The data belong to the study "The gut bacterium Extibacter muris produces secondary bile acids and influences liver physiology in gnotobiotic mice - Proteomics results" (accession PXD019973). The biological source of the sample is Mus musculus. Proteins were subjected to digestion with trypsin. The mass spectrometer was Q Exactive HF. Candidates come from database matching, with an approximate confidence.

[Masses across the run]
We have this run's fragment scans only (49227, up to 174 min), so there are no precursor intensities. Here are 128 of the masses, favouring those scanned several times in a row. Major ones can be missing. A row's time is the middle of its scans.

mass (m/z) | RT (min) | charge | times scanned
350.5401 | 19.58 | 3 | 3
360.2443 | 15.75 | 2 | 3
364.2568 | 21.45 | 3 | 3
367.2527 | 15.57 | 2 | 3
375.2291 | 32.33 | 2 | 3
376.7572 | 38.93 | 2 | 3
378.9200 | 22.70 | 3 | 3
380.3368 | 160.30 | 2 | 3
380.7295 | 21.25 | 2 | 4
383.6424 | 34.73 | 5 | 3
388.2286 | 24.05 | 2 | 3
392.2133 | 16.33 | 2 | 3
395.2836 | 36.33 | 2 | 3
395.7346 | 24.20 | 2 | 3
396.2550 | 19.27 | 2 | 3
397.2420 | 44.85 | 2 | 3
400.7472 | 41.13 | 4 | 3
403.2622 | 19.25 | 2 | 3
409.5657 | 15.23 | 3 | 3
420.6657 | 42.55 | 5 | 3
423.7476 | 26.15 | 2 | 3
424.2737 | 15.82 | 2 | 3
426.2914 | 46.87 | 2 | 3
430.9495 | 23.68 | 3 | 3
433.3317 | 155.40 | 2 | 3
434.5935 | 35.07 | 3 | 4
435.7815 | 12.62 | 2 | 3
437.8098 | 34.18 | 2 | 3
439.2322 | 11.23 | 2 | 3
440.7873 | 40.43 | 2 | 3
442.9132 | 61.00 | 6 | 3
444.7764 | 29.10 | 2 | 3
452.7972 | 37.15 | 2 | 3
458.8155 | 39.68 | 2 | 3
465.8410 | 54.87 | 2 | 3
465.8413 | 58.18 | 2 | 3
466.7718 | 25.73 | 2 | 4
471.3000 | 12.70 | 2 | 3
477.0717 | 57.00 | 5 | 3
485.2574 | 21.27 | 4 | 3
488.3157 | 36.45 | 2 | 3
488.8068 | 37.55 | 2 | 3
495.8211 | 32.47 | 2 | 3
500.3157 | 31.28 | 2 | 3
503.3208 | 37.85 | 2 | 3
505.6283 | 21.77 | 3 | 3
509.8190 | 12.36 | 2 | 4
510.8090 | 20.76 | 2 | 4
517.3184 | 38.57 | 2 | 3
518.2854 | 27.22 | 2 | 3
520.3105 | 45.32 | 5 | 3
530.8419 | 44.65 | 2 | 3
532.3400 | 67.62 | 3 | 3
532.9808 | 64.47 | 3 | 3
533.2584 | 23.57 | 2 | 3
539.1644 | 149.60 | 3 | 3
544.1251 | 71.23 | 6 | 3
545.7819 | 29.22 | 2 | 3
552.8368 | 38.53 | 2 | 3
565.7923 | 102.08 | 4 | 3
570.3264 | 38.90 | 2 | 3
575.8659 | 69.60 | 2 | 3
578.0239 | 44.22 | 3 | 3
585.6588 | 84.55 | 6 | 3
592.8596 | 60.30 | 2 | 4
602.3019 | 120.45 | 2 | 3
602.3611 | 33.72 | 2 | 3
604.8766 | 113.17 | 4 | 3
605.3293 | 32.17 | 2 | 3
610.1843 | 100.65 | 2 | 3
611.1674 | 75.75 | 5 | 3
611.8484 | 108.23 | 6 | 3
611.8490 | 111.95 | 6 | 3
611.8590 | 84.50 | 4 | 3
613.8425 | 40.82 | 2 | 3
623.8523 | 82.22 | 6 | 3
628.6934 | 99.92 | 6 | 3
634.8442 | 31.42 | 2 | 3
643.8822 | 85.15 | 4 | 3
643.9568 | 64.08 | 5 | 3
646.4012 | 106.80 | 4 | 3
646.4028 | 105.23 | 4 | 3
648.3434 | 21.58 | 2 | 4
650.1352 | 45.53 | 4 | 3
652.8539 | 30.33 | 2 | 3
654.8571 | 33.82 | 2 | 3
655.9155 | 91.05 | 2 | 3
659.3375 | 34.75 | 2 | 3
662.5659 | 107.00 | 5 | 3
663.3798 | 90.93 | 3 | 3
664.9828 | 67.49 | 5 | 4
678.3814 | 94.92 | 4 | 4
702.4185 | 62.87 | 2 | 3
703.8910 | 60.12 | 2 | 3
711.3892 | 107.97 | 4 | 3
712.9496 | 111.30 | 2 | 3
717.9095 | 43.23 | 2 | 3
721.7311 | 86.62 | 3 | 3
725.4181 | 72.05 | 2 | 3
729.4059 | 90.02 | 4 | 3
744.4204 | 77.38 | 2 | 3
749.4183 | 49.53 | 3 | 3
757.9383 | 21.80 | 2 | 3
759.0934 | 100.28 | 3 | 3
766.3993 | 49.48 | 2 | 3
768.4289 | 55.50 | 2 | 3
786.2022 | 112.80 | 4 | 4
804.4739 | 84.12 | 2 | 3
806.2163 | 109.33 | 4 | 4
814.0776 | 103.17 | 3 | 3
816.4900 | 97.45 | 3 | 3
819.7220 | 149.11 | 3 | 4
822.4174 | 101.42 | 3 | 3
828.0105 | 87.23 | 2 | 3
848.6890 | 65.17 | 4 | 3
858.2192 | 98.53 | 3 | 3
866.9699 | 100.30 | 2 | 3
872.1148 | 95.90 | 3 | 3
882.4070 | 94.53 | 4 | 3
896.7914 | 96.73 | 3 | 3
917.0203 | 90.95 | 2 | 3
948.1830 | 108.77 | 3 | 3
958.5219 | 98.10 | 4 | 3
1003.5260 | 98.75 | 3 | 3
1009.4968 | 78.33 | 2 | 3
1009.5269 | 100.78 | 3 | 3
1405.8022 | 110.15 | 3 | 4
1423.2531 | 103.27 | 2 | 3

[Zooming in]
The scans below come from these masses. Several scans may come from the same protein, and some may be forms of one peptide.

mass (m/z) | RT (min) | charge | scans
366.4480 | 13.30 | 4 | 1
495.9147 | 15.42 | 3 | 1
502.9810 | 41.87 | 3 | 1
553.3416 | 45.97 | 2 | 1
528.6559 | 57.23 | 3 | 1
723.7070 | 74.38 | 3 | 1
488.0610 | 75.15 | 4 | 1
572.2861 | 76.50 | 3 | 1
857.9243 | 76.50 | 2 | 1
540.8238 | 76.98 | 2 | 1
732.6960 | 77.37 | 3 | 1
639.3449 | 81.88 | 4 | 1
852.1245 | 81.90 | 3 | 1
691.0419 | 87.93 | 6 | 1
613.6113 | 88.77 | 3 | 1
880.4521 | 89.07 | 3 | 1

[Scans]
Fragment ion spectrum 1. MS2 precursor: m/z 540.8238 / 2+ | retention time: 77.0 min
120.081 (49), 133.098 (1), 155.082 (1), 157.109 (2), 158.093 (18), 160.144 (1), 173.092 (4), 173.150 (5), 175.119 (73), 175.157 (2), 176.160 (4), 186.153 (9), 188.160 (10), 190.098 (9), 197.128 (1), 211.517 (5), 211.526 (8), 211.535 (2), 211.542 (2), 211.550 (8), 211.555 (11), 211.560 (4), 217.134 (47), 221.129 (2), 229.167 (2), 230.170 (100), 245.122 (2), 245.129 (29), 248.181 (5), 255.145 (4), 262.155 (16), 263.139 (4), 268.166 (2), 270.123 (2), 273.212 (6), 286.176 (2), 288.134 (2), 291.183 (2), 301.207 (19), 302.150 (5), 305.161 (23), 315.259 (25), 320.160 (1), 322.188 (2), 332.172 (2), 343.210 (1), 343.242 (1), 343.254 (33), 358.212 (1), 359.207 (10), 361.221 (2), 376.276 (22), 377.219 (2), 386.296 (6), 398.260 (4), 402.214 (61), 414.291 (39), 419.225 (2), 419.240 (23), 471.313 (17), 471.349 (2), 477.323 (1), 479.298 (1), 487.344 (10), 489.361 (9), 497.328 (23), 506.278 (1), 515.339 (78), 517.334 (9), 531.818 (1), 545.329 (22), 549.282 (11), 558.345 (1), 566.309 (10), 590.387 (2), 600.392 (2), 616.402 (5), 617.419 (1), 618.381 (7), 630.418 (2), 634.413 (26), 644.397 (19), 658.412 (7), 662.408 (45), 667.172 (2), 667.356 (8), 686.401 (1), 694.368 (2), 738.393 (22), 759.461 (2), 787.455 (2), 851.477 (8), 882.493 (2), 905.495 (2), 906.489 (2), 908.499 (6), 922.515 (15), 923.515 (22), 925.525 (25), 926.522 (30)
Hits:
#1 (+229.16)-LATFPFR (99%)
Ions assigned: {"y1": 175.119, "y2": 322.188, "y3": 419.240, "y4": 566.309, "y5": 667.356, "y6": 738.393, "b1": 343.254, "b2": 414.291, "b3": 515.339, "b4": 662.408, "b5": 759.461, "y1-H2O": 157.109, "y1-NH3": 158.093, "y2-NH3": 305.161, "y3-NH3": 402.214, "y4-NH3": 549.282, "b3-H2O": 497.328, "b4-H2O": 644.397, "a1": 315.259, "a2": 386.296, "a3": 487.344, "a4": 634.413, "precursor-H2O^2": 531.818, "AT-H2O internal": 155.082, "AT internal": 173.092, "FP-CO internal": 217.134, "FP internal": 245.129, "ATF-H2O internal": 302.150, "ATF internal": 320.160, "imm F": 120.081, "tag ion": 230.170}

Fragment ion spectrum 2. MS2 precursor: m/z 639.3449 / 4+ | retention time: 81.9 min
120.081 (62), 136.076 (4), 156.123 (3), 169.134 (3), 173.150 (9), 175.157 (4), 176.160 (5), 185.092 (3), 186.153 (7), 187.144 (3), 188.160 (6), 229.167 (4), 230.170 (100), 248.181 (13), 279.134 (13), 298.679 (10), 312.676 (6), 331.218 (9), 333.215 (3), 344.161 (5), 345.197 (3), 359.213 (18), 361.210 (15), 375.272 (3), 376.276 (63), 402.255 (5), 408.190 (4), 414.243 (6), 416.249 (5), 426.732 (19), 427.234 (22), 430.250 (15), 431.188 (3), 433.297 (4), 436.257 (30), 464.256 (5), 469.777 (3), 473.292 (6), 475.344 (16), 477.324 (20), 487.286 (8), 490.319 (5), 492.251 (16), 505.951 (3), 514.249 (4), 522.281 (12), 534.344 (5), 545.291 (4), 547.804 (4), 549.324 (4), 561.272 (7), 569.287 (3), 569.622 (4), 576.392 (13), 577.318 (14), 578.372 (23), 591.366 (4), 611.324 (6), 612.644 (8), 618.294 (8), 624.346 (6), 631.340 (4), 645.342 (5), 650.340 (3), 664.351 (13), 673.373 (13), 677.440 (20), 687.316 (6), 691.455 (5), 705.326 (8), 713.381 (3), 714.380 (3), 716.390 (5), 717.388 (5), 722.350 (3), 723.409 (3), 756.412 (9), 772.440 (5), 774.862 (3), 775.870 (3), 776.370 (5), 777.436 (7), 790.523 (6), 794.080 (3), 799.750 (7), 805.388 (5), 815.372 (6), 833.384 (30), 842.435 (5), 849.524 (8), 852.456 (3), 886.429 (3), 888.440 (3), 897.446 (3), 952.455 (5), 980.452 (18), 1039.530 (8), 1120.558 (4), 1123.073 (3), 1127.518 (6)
Hits:
#1 (+229.16)-EAFSLFDK(+229.16)DGDGTITTK(+229.16) + a sodium ion in place of a proton (+21.982 Da) (site open) (90%)
Ions assigned: {"y1": 376.276, "y2": 477.324, "y3": 578.372, "y4": 691.455, "y6": 849.524, "y8^2": 522.281, "y10^3": 505.951, "b1": 359.213, "b2": 430.250, "b3": 577.318, "b4": 664.351, "b5": 777.436, "b7": 1039.530, "b9^2": 756.412, "a1": 331.218, "a2": 402.255, "a3": 549.324, "DK(+229.16)DG internal": 645.342, "imm F": 120.081, "tag ion": 230.170}

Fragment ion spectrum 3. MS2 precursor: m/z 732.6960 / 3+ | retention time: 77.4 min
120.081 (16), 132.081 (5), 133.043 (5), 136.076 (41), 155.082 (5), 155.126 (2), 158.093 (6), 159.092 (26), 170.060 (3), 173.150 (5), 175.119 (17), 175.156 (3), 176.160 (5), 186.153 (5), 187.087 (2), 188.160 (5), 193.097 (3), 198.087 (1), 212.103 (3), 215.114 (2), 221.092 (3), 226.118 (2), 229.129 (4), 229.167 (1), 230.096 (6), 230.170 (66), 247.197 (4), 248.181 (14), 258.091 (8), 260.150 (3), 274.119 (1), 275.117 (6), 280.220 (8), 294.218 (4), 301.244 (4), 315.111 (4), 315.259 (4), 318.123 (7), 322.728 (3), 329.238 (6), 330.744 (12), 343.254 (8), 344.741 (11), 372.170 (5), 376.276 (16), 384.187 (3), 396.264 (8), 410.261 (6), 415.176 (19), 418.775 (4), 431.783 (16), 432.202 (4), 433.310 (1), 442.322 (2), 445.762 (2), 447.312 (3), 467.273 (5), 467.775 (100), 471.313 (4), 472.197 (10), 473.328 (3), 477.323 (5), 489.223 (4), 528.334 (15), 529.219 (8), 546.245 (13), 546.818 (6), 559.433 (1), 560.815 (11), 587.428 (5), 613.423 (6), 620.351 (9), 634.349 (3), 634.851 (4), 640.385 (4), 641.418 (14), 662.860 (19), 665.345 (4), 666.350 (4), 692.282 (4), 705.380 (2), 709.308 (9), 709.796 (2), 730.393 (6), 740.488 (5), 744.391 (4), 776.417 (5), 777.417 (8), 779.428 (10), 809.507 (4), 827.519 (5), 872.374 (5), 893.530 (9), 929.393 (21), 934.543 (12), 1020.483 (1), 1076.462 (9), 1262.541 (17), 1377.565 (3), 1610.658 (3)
Hits:
#1 (+229.16)-K(+229.16)TMDWFGYYGGPC(+57.02)R (99%)
Ions assigned: {"y1": 175.119, "y3": 432.202, "y4": 489.223, "y5": 546.245, "y6": 709.308, "y7": 872.374, "y8": 929.393, "y9": 1076.462, "y10": 1262.541, "y11": 1377.565, "b1": 587.428, "b1^2": 294.218, "b2^2": 344.741, "b3^2": 410.261, "b4": 934.543, "b4^2": 467.775, "b5^2": 560.815, "b6^2": 634.349, "b7^2": 662.860, "b8^2": 744.391, "y1-NH3": 158.093, "y2-NH3": 318.123, "y3-NH3": 415.176, "y4-NH3": 472.197, "y5-NH3": 529.219, "y6-NH3": 692.282, "a1": 559.433, "GP internal": 155.082, "GY-CO internal": 193.097, "GGP internal": 212.103, "GY internal": 221.092, "PC(+57.02)-CO internal": 230.096, "PC(+57.02) internal": 258.091, "GPC(+57.02) internal": 315.111, "imm F": 120.081, "imm C(cam)": 133.043, "imm Y": 136.076, "imm W": 159.092, "tag ion": 230.170}

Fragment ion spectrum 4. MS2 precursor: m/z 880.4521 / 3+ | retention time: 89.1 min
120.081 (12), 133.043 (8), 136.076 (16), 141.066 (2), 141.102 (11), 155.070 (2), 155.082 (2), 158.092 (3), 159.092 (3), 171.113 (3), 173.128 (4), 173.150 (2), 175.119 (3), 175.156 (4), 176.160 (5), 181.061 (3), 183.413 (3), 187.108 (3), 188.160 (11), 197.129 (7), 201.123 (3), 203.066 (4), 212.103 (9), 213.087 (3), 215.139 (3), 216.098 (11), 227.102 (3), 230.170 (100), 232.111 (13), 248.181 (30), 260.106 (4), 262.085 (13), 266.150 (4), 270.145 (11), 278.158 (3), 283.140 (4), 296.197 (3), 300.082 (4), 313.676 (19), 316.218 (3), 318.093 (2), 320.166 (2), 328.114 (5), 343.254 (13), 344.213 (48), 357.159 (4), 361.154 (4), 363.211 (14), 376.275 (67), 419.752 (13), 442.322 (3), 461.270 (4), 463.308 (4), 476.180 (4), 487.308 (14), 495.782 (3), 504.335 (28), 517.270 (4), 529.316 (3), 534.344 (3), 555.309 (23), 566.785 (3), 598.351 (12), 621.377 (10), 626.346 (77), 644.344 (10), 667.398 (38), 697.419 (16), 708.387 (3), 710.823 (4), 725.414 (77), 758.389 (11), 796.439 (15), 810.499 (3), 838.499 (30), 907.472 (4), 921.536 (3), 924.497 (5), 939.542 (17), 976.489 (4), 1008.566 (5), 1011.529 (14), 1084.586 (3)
Hits:
#1 (+229.16)-NPNAVLTC(+57.02)VDDSLSQEYQK(+229.16) (99%)
Ions assigned: {"y1": 376.275, "y2": 504.335, "y3": 667.398, "y4": 796.439, "y5": 924.497, "y6": 1011.529, "b1": 344.213, "b3": 555.309, "b4": 626.346, "b5": 725.414, "b6": 838.499, "b7": 939.542, "y2-NH3": 487.308, "y5-NH3": 907.472, "b5-NH3": 708.387, "b7-H2O": 921.536, "a1": 316.218, "a4": 598.351, "a5": 697.419, "a6": 810.499, "AV internal": 171.113, "SL-CO internal": 173.128, "LT-H2O internal": 197.129, "SL internal": 201.123, "DS internal": 203.066, "PN internal": 212.103, "LT internal": 215.139, "SQ internal": 216.098, "C(+57.02)V-CO internal": 232.111, "C(+57.02)V internal": 260.106, "TC(+57.02) internal": 262.085, "PNA internal": 283.140, "DDS-H2O internal": 300.082, "DDS internal": 318.093, "TC(+57.02)V internal": 361.154, "TC(+57.02)VD internal": 476.180, "imm C(cam)": 133.043, "imm Y": 136.076, "tag ion": 230.170}

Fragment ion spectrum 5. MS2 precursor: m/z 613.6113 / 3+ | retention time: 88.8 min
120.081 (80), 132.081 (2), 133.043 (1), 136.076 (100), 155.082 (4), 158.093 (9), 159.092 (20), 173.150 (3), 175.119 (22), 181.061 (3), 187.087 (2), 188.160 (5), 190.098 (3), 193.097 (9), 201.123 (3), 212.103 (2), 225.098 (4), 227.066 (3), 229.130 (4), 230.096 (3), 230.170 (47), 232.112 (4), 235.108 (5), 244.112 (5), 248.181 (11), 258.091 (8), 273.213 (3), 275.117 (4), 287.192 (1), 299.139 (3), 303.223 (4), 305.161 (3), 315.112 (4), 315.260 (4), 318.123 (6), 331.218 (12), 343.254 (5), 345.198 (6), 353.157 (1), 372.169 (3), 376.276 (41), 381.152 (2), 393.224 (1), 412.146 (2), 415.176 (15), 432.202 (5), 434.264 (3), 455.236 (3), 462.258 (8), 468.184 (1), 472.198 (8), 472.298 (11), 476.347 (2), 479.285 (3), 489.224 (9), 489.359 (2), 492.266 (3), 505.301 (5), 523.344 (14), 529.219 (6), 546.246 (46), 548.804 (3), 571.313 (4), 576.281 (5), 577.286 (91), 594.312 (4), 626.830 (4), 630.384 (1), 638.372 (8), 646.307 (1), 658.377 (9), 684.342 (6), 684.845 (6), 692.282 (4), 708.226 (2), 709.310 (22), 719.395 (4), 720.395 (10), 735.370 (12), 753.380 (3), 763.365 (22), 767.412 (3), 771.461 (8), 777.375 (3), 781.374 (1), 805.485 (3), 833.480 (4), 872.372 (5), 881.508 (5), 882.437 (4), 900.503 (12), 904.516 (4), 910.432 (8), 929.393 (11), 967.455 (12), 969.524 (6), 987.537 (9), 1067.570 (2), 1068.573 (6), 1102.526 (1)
Against scan 3, this peptide measures about 357.25 Da lighter. Recurring here: scan 3's y1, y3, y4, y5, y6, y7 and y8. Moved by the same mass: that scan's b4 to 577.286 (b3 here).
Hits:
#1 (+229.16)-TMDWFGYYGGPC(+57.02)R (99%)
Ions assigned: {"y1": 175.119, "y3": 432.202, "y4": 489.224, "y5": 546.246, "y6": 709.310, "y7": 872.372, "y8": 929.393, "b1": 331.218, "b2": 462.258, "b3": 577.286, "b4": 763.365, "b5": 910.432, "b6": 967.455, "y1-NH3": 158.093, "y2-NH3": 318.123, "y3-NH3": 415.176, "y4-NH3": 472.198, "y5-NH3": 529.219, "y6-NH3": 692.282, "a1": 303.223, "a2": 434.264, "a4": 735.370, "a5": 882.437, "GP internal": 155.082, "GGP internal": 212.103, "PC(+57.02)-CO internal": 230.096, "PC(+57.02) internal": 258.091, "GPC(+57.02) internal": 315.112, "imm F": 120.081, "imm C(cam)": 133.043, "imm Y": 136.076, "imm W": 159.092, "tag ion": 230.170}

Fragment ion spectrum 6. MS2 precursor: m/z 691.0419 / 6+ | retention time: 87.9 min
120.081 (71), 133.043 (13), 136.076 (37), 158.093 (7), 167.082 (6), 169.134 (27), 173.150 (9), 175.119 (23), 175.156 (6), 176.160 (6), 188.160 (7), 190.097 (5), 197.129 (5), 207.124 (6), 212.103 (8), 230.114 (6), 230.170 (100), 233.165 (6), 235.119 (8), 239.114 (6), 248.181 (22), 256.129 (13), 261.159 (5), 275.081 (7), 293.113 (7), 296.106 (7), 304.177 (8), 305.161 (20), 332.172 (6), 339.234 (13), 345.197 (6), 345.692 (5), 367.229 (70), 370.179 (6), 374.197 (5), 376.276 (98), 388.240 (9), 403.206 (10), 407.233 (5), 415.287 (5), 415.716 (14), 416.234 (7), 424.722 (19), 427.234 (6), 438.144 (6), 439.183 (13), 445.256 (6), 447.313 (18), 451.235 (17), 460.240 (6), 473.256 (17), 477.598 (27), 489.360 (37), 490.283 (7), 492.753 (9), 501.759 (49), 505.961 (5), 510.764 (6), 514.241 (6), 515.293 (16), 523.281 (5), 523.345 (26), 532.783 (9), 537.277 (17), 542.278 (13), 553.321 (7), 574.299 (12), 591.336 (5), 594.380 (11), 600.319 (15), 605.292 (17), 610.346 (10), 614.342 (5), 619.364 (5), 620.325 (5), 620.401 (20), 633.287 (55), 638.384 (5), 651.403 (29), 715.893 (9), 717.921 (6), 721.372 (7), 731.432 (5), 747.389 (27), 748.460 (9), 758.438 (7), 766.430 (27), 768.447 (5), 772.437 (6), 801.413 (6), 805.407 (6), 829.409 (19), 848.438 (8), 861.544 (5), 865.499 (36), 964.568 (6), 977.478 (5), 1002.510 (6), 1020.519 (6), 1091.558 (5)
Hits:
#1 (+229.16)-HPPEN(+0.98)GK(+229.16)PNILNC(+57.02)YVTQFHPPHIEIQMLK(+229.16) isolated at M+1 (90%)
Ions assigned: {"y1": 376.276, "y2": 489.360, "y3": 620.401, "y4": 748.460, "y5": 861.544, "y10^2": 717.921, "b1": 367.229, "b4^2": 345.692, "b5": 805.407, "b5^2": 403.206, "b7^2": 610.346, "b7^3": 407.233, "b9^2": 715.893, "b9^3": 477.598, "b10^2": 772.437, "b10^3": 515.293, "y4-NH3": 731.432, "a1": 339.234, "HPP internal": 332.172, "NC(+57.02)Y internal": 438.144, "PPEN(+0.98) internal": 439.183, "PPHI internal": 445.256, "TQFH internal": 514.241, "PPHIE internal": 574.299, "imm F": 120.081, "imm C(cam)": 133.043, "imm Y": 136.076, "tag ion": 230.170}

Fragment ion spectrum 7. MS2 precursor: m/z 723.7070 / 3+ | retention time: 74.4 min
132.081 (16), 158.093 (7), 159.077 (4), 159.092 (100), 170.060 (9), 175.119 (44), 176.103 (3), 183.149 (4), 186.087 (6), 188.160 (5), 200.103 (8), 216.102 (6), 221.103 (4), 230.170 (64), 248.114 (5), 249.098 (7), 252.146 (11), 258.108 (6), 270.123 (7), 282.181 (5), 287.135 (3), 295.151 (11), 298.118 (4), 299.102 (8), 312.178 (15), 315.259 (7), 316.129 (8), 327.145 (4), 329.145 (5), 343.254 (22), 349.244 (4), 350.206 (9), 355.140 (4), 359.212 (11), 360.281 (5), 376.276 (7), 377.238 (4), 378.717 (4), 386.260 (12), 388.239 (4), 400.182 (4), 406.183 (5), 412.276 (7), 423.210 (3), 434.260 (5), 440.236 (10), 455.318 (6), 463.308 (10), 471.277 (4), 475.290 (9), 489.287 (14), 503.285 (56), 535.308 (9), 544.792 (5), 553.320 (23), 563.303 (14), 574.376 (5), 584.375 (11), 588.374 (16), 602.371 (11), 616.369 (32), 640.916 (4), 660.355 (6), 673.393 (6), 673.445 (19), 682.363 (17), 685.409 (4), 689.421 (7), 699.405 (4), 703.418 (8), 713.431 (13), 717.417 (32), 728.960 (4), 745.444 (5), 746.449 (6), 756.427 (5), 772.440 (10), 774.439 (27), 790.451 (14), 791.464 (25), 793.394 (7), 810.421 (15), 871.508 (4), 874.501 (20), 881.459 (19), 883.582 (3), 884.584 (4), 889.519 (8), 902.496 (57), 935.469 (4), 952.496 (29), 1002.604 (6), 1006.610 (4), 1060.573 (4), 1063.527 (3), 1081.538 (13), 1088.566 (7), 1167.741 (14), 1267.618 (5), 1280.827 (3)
Hits:
#1 (+229.16)-LC(+57.02)LTGQWEAAQELQHR (99%)
Ions assigned: {"y1": 175.119, "y2": 312.178, "y3": 440.236, "y4": 553.320, "y5": 682.363, "y6": 810.421, "y7": 881.459, "y8": 952.496, "y9": 1081.538, "y10": 1267.618, "b1": 343.254, "b2": 503.285, "b3": 616.369, "b4": 717.417, "b5": 774.439, "b6": 902.496, "b7": 1088.566, "y1-NH3": 158.093, "y2-NH3": 295.151, "y3-NH3": 423.210, "y4-H2O": 535.308, "y6-NH3": 793.394, "y8-NH3": 935.469, "y9-H2O": 1063.527, "b4-H2O": 699.405, "b5-H2O": 756.427, "a1": 315.259, "a2": 475.290, "a3": 588.374, "a4": 689.421, "a6": 874.501, "TG internal": 159.077, "GQ internal": 186.087, "AQ internal": 200.103, "QE internal": 258.108, "TGQ internal": 287.135, "WE-H2O internal": 298.118, "WE internal": 316.129, "AQE internal": 329.145, "EAAQ internal": 400.182, "imm W": 159.092, "tag ion": 230.170}
Probable co-eluting peptide: (+229.16)-GTTITSVLPK(+229.16)PALVASR/3 at m/z 723.78, with b2 388.239, b3 489.287, b4 602.371, b5 703.418, y7 713.431, b6 790.451, b7 889.519, b8 1002.604, y9 1167.741, y10 1280.827

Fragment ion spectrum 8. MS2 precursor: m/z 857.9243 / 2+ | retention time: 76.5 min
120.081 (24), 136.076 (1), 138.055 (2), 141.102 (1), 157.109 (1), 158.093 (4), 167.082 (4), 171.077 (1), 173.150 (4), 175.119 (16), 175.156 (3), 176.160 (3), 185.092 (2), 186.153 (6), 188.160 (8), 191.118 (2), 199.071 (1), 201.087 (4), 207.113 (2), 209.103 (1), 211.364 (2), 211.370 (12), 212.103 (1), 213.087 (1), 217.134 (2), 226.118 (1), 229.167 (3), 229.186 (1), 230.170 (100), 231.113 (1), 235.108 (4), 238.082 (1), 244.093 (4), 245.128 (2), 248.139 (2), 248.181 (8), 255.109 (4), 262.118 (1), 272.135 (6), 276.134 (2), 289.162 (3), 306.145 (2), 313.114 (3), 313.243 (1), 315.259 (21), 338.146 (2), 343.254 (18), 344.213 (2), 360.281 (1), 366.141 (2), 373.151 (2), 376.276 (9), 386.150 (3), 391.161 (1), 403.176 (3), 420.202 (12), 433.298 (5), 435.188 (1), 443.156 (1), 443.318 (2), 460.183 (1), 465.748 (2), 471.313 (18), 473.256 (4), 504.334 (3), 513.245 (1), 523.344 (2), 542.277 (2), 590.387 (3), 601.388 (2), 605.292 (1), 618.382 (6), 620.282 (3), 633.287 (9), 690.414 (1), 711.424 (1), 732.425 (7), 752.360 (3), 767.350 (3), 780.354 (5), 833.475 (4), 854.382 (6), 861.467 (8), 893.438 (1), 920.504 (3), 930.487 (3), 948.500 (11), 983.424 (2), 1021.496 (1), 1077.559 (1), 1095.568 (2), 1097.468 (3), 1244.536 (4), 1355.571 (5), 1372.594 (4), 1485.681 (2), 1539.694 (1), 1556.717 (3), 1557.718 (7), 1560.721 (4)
Hits:
#1 (+229.16)-IQFNESFAEMNR (99%)
Ions assigned: {"y1": 175.119, "y2": 289.162, "y3": 420.202, "y5": 620.282, "y6": 767.350, "y7": 854.382, "y8": 983.424, "y9": 1097.468, "y10": 1244.536, "y11": 1372.594, "b1": 343.254, "b2": 471.313, "b3": 618.382, "b4": 732.425, "b5": 861.467, "b6": 948.500, "b7": 1095.568, "y1-H2O": 157.109, "y1-NH3": 158.093, "y2-NH3": 272.135, "y3-NH3": 403.176, "y11-NH3": 1355.571, "b6-H2O": 930.487, "b7-H2O": 1077.559, "a1": 315.259, "a2": 443.318, "a3": 590.387, "a5": 833.475, "a6": 920.504, "SFA internal": 306.145, "FNE-H2O internal": 373.151, "FNE internal": 391.161, "ESFA internal": 435.188, "imm F": 120.081, "tag ion": 230.170}

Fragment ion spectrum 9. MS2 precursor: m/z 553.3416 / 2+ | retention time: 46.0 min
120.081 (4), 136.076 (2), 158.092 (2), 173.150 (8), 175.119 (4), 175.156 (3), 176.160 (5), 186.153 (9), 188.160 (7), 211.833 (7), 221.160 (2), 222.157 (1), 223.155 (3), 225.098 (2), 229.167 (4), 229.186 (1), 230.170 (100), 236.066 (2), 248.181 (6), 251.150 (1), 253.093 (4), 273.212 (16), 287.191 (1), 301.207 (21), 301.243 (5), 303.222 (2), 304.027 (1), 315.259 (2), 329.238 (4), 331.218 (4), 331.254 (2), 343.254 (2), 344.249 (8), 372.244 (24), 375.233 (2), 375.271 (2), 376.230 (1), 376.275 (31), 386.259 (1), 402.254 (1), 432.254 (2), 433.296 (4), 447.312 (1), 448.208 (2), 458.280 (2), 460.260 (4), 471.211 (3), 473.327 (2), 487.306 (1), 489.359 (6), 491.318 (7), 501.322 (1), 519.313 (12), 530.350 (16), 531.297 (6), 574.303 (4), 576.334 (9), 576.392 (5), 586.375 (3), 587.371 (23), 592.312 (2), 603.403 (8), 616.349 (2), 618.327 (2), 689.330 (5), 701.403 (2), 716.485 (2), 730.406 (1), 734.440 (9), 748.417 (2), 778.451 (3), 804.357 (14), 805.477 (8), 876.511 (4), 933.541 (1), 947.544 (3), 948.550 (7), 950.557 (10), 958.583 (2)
Hits:
#1 (+229.16)-AAFGPGK(+229.16) (99%)
Ions assigned: {"y1": 376.275, "y2": 433.296, "y3": 530.350, "y4": 587.371, "y5": 734.440, "y6": 805.477, "b1": 301.207, "b2": 372.244, "b3": 519.313, "b4": 576.334, "b6": 730.406, "a1": 273.212, "a2": 344.249, "a3": 491.318, "imm F": 120.081, "tag ion": 230.170}

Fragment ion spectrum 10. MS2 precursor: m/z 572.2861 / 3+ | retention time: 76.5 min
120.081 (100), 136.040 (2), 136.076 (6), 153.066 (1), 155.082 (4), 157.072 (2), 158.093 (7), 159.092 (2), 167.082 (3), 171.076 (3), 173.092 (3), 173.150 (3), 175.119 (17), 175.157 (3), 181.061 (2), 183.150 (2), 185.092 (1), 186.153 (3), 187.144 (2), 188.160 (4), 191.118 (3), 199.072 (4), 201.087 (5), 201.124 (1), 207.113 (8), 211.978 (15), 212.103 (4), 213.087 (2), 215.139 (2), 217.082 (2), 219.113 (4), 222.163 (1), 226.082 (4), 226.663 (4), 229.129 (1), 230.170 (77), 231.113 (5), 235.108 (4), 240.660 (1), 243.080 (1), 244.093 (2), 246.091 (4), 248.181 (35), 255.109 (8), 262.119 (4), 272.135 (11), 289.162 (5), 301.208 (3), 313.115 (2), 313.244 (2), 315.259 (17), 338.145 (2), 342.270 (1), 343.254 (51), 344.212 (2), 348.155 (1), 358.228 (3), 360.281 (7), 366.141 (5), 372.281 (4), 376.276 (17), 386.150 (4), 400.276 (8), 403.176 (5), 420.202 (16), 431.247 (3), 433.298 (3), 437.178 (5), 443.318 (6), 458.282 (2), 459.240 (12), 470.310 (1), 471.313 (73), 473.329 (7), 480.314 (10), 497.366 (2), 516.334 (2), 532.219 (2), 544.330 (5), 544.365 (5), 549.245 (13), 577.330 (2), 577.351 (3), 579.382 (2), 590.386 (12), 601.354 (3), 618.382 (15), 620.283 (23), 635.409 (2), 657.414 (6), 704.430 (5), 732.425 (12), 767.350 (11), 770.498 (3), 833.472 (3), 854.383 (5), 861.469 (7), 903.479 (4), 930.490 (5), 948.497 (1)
Same neutral mass as scan 8, in a different charge state and at about the same time. The peaks in common include that scan's b5, b6, y1, y2, y3, y5, y6 and y7.
Hits:
#1 (+229.16)-IQFNESFAEMNR (99%)
Ions assigned: {"y1": 175.119, "y2": 289.162, "y3": 420.202, "y4": 549.245, "y5": 620.283, "y6": 767.350, "y7": 854.383, "b1": 343.254, "b2": 471.313, "b3": 618.382, "b4": 732.425, "b5": 861.469, "b6": 948.497, "y1-NH3": 158.093, "y2-NH3": 272.135, "y3-NH3": 403.176, "y4-NH3": 532.219, "b3-NH3": 601.354, "b6-H2O": 930.490, "a1": 315.259, "a2": 443.318, "a3": 590.386, "a4": 704.430, "a5": 833.472, "AE-CO internal": 173.092, "FA-CO internal": 191.118, "ES-H2O internal": 199.072, "AE internal": 201.087, "SF-CO internal": 207.113, "ES internal": 217.082, "FA internal": 219.113, "NE-H2O internal": 226.082, "SF internal": 235.108, "NE internal": 244.093, "MN internal": 246.091, "FN internal": 262.119, "FAE internal": 348.155, "imm F": 120.081, "tag ion": 230.170}

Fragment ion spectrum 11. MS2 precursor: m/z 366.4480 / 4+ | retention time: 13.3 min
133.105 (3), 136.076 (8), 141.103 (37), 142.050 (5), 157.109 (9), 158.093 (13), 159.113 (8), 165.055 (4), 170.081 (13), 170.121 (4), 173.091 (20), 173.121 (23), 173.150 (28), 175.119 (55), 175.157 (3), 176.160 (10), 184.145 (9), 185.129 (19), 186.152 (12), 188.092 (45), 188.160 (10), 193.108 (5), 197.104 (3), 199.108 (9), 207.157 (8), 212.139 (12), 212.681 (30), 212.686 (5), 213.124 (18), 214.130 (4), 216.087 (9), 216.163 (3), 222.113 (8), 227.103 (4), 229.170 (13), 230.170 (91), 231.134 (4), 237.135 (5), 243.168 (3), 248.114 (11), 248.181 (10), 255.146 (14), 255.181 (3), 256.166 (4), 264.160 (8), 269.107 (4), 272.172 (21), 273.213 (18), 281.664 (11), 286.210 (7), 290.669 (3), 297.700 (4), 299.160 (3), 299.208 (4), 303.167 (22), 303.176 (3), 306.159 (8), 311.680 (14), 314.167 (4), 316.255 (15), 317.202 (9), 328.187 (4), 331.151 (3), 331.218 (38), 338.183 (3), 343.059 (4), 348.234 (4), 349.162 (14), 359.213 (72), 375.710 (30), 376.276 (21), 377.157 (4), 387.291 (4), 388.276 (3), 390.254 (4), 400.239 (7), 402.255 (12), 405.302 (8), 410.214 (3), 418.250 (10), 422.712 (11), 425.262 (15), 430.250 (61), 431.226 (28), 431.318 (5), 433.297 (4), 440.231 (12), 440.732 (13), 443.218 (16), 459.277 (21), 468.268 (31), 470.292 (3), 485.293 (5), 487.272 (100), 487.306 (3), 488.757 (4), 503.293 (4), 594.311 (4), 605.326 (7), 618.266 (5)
Hits:
#1 (+229.16)-EAGPEGAHGRPR (99%)
Ions assigned: {"y1": 175.119, "y2": 272.172, "y4": 485.293, "y5^2": 311.680, "y7^2": 375.710, "y8^2": 440.231, "y9^2": 488.757, "b1": 359.213, "b2": 430.250, "b3": 487.272, "y1-H2O": 157.109, "y1-NH3": 158.093, "y2-NH3": 255.146, "y4-NH3": 468.268, "y5-NH3": 605.326, "y5-NH3^2": 303.167, "y8-H2O^2": 431.226, "a1": 331.218, "a2": 402.255, "a3": 459.277, "PE-CO internal": 199.108, "GR internal": 214.130, "PE internal": 227.103, "tag ion": 230.170, "y8^2 isotope": 440.732}

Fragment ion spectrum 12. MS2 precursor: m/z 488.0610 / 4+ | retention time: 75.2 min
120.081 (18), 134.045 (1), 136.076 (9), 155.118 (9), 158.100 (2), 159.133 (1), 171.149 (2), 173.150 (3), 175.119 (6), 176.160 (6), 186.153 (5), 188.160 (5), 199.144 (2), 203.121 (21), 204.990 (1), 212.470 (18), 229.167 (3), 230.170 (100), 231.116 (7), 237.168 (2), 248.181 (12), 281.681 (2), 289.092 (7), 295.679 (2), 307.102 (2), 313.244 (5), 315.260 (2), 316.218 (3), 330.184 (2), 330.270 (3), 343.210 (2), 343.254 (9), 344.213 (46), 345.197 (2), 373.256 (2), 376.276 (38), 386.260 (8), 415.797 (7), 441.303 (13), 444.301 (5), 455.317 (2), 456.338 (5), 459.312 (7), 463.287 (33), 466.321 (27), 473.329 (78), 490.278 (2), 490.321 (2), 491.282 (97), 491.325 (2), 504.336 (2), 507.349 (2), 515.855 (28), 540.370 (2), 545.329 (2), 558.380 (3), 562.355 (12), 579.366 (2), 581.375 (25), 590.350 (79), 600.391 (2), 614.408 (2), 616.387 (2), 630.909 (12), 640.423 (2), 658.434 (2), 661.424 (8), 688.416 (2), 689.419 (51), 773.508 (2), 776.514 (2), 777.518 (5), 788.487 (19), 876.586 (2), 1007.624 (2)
Hits:
#1 (+229.16)-NFVVVMVTK(+229.16)PK(+229.16) (99%)
Ions assigned: {"y1": 376.276, "y2": 473.329, "y2^2": 237.168, "y3^2": 415.797, "y4^2": 466.321, "y5^2": 515.855, "y6^2": 581.375, "y7^2": 630.909, "b1": 344.213, "b2": 491.282, "b3": 590.350, "b4": 689.419, "b5": 788.487, "y2-H2O": 455.317, "a1": 316.218, "a2": 463.287, "a3": 562.355, "a4": 661.424, "VV-CO internal": 171.149, "VV internal": 199.144, "VM-CO internal": 203.121, "VM internal": 231.116, "VVM internal": 330.184, "TK(+229.16)-H2O internal": 441.303, "TK(+229.16) internal": 459.312, "VTK(+229.16)-H2O internal": 540.370, "VTK(+229.16) internal": 558.380, "imm F": 120.081, "tag ion": 230.170}

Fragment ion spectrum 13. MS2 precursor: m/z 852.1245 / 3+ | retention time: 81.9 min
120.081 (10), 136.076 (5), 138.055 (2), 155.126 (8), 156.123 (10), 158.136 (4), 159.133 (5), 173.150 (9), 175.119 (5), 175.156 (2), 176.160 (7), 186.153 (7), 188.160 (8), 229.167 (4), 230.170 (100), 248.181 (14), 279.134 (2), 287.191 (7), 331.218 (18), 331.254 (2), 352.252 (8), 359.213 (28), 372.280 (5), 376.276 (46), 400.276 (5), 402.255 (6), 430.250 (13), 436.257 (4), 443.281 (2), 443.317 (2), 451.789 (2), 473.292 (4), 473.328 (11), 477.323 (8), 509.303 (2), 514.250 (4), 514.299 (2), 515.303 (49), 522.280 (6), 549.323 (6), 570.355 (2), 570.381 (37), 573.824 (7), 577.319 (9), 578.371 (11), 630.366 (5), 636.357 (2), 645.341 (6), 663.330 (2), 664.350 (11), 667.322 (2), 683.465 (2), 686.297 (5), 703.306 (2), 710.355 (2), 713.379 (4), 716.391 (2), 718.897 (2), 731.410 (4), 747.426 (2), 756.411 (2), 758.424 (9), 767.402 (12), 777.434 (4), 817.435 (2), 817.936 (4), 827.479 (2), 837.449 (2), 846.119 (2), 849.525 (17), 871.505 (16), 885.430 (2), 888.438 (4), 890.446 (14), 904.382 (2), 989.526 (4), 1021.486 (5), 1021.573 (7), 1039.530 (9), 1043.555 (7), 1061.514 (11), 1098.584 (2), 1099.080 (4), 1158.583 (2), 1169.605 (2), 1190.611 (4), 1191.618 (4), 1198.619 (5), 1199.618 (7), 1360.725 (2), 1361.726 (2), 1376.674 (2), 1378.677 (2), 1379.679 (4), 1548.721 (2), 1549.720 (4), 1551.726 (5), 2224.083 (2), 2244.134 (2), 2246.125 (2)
Same neutral mass as scan 2, in a different charge state and at about the same time. The peaks in common include that scan's b5, b7, b9^2, y1, y2, y3, y6 and y8^2.
Hits:
#1 (+229.16)-EAFSLFDK(+229.16)DGDGTITTK(+229.16) + a sodium ion in place of a proton (+21.982 Da) (site open) (90%)
Ions assigned: {"y1": 376.276, "y2": 477.323, "y3": 578.371, "y6": 849.525, "y8": 1043.555, "y8^2": 522.280, "y9": 1158.583, "y10^2": 758.424, "y14^2": 989.526, "y16^2": 1098.584, "b1": 359.213, "b2": 430.250, "b3": 577.319, "b4": 664.350, "b5": 777.434, "b7": 1039.530, "b9^2": 756.411, "a1": 331.218, "a2": 402.255, "a3": 549.323, "a4": 636.357, "precursor-H2O^3": 846.119, "DK(+229.16)DG internal": 645.341, "K(+229.16)DGD(+21.98) internal": 667.322, "imm F": 120.081, "tag ion": 230.170, "y16^2 isotope": 1099.080}

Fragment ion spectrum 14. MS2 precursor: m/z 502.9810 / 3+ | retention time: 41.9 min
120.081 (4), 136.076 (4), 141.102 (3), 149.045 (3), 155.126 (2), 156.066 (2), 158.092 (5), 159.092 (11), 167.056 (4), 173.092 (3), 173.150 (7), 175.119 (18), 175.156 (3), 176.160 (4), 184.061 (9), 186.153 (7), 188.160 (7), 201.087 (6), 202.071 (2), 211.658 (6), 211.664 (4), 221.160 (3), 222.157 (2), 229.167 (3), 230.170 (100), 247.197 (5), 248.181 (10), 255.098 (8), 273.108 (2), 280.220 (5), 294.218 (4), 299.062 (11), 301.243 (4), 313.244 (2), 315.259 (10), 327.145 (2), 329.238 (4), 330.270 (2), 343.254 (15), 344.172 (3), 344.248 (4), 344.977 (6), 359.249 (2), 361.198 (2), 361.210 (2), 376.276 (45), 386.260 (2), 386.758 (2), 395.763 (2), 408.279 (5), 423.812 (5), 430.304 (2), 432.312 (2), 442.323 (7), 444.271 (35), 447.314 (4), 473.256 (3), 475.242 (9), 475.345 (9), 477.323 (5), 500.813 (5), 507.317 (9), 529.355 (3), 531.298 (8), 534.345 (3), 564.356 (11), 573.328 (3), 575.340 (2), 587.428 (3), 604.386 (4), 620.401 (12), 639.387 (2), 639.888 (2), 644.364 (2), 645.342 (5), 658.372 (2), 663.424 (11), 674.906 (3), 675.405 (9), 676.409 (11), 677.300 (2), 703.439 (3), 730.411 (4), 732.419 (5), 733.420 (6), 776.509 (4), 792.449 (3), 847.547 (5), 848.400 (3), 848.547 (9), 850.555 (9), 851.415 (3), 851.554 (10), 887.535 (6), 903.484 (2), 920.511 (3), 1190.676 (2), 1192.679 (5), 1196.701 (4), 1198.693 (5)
Hits:
#1 (+229.16)-K(+229.16)QGDLMK(+229.16) (99%)
Ions assigned: {"y1": 376.276, "y2": 507.317, "y3": 620.401, "y5": 792.449, "y6": 920.511, "b1": 587.428, "b1^2": 294.218, "b3^2": 386.758, "b4": 887.535, "b4^2": 444.271, "b5^2": 500.813, "y1-NH3": 359.249, "y6-NH3": 903.484, "tag ion": 230.170}

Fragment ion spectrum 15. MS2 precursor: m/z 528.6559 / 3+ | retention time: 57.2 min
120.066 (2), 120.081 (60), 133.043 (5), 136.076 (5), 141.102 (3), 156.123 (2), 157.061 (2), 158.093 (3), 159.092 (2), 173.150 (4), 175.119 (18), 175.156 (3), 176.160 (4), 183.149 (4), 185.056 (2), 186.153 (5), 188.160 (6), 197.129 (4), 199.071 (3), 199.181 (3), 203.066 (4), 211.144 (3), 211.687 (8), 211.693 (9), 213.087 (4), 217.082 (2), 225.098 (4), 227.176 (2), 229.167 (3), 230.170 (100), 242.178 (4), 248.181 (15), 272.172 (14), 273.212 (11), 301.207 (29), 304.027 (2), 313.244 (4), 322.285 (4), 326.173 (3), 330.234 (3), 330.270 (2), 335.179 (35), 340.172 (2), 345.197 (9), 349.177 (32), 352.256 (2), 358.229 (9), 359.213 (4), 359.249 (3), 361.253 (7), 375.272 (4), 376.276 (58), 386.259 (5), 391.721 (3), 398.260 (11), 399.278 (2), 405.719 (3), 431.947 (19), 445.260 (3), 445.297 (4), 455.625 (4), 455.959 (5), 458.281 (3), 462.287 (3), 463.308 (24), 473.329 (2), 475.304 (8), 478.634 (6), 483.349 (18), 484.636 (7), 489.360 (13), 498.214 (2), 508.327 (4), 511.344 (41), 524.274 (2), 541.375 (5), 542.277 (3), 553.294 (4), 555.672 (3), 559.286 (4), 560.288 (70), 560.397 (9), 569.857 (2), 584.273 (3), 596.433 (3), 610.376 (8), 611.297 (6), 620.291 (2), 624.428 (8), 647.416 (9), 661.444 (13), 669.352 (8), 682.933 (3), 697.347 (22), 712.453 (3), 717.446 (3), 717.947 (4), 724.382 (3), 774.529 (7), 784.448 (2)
Hits:
#1 (+229.16)-QSDHILTALK(+229.16) (99%)
Ions assigned: {"y1": 376.276, "y2": 489.360, "y3": 560.397, "y4": 661.444, "y5": 774.529, "b1": 358.229, "b2": 445.260, "b3": 560.288, "b4": 697.347, "b4^2": 349.177, "b5^2": 405.719, "y1-NH3": 359.249, "b3-H2O": 542.277, "b4-H2O^2": 340.172, "a1": 330.234, "a4": 669.352, "tag ion": 230.170}

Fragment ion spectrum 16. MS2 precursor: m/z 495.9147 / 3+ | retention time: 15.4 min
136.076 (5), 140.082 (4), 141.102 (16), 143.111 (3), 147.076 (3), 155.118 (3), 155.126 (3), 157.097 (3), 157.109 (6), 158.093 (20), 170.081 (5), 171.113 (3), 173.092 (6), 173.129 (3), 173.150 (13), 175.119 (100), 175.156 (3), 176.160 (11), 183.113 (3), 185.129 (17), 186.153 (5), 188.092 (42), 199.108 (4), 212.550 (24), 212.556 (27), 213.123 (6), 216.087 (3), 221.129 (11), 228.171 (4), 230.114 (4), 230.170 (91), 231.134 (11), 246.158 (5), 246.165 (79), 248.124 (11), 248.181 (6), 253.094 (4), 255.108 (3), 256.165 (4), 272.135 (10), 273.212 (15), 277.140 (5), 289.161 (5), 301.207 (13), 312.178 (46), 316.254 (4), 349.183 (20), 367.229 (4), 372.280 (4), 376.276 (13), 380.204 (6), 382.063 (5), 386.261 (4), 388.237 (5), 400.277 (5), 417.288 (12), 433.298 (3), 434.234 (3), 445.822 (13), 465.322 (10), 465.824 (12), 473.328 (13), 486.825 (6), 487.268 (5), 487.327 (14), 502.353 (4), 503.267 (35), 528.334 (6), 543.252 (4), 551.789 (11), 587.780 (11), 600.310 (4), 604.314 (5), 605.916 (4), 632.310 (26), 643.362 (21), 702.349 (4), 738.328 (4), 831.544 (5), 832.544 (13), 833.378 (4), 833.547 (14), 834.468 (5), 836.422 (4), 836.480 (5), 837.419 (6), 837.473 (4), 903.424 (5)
Hits:
#1 (+229.16)-ASDEVGDRDHR (98%)
Ions assigned: {"y1": 175.119, "y2": 312.178, "b1": 301.207, "b2": 388.237, "b3": 503.267, "b4": 632.310, "b7": 903.424, "b9^2": 587.780, "y1-H2O": 157.109, "y1-NH3": 158.093, "y6-NH3": 738.328, "a1": 273.212, "a4": 604.314, "tag ion": 230.170}

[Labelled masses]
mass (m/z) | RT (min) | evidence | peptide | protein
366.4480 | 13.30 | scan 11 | (+229.16)-EAGPEGAHGRPR | Txlna
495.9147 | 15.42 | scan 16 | (+229.16)-ASDEVGDRDHR | Txlna
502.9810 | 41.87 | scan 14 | (+229.16)-K(+229.16)QGDLMK(+229.16) | Ctnna1
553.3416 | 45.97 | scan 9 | (+229.16)-AAFGPGK(+229.16) | Lgals3bp
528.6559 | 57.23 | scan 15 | (+229.16)-QSDHILTALK(+229.16) | Iqgap2
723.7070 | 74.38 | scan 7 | (+229.16)-LC(+57.02)LTGQWEAAQELQHR | Hoga1
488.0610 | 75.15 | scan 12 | (+229.16)-NFVVVMVTK(+229.16)PK(+229.16) | Rad23b
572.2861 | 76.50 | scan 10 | (+229.16)-IQFNESFAEMNR | Cox4i1
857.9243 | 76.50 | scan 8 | (+229.16)-IQFNESFAEMNR | Cox4i1
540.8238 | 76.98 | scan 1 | (+229.16)-LATFPFR | Hoga1
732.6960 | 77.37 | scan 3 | (+229.16)-K(+229.16)TMDWFGYYGGPC(+57.02)R | Hoga1
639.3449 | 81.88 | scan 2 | (+229.16)-EAFSLFDK(+229.16)DGDGTITTK(+229.16) and a sodium ion in place of a proton (+21.982 Da), position not fixed by the fragments | Calm1
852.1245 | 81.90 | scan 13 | (+229.16)-EAFSLFDK(+229.16)DGDGTITTK(+229.16), carrying a sodium ion in place of a proton (+21.982 Da) at an undetermined site | Calm1
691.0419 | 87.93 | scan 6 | (+229.16)-HPPEN(+0.98)GK(+229.16)PNILNC(+57.02)YVTQFHPPHIEIQMLK(+229.16) isolated at M+1 | B2m
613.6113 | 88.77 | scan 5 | (+229.16)-TMDWFGYYGGPC(+57.02)R | Hoga1
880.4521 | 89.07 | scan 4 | (+229.16)-NPNAVLTC(+57.02)VDDSLSQEYQK(+229.16) | Iqgap2

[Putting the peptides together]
- Scans 1, 3, 5 and 7: 4 peptides of 4-hydroxy-2-oxoglutarate aldolase, mitochondrial (Hoga1, Q9DCU9). These scans cover residues 58-64, 250-265 and 284-297 of its 321 residues.
- Scans 4 and 15: 2 peptides of Ras GTPase-activating-like protein IQGAP2 (Iqgap2, Q3UQ44). These scans cover residues 239-257 and 553-562 of its 1575 residues.
- Scans 11 and 16: 2 peptides of Alpha-taxilin (Txlna, Q6PAM1). These scans cover residues 24-35 and 147-157 of its 554 residues.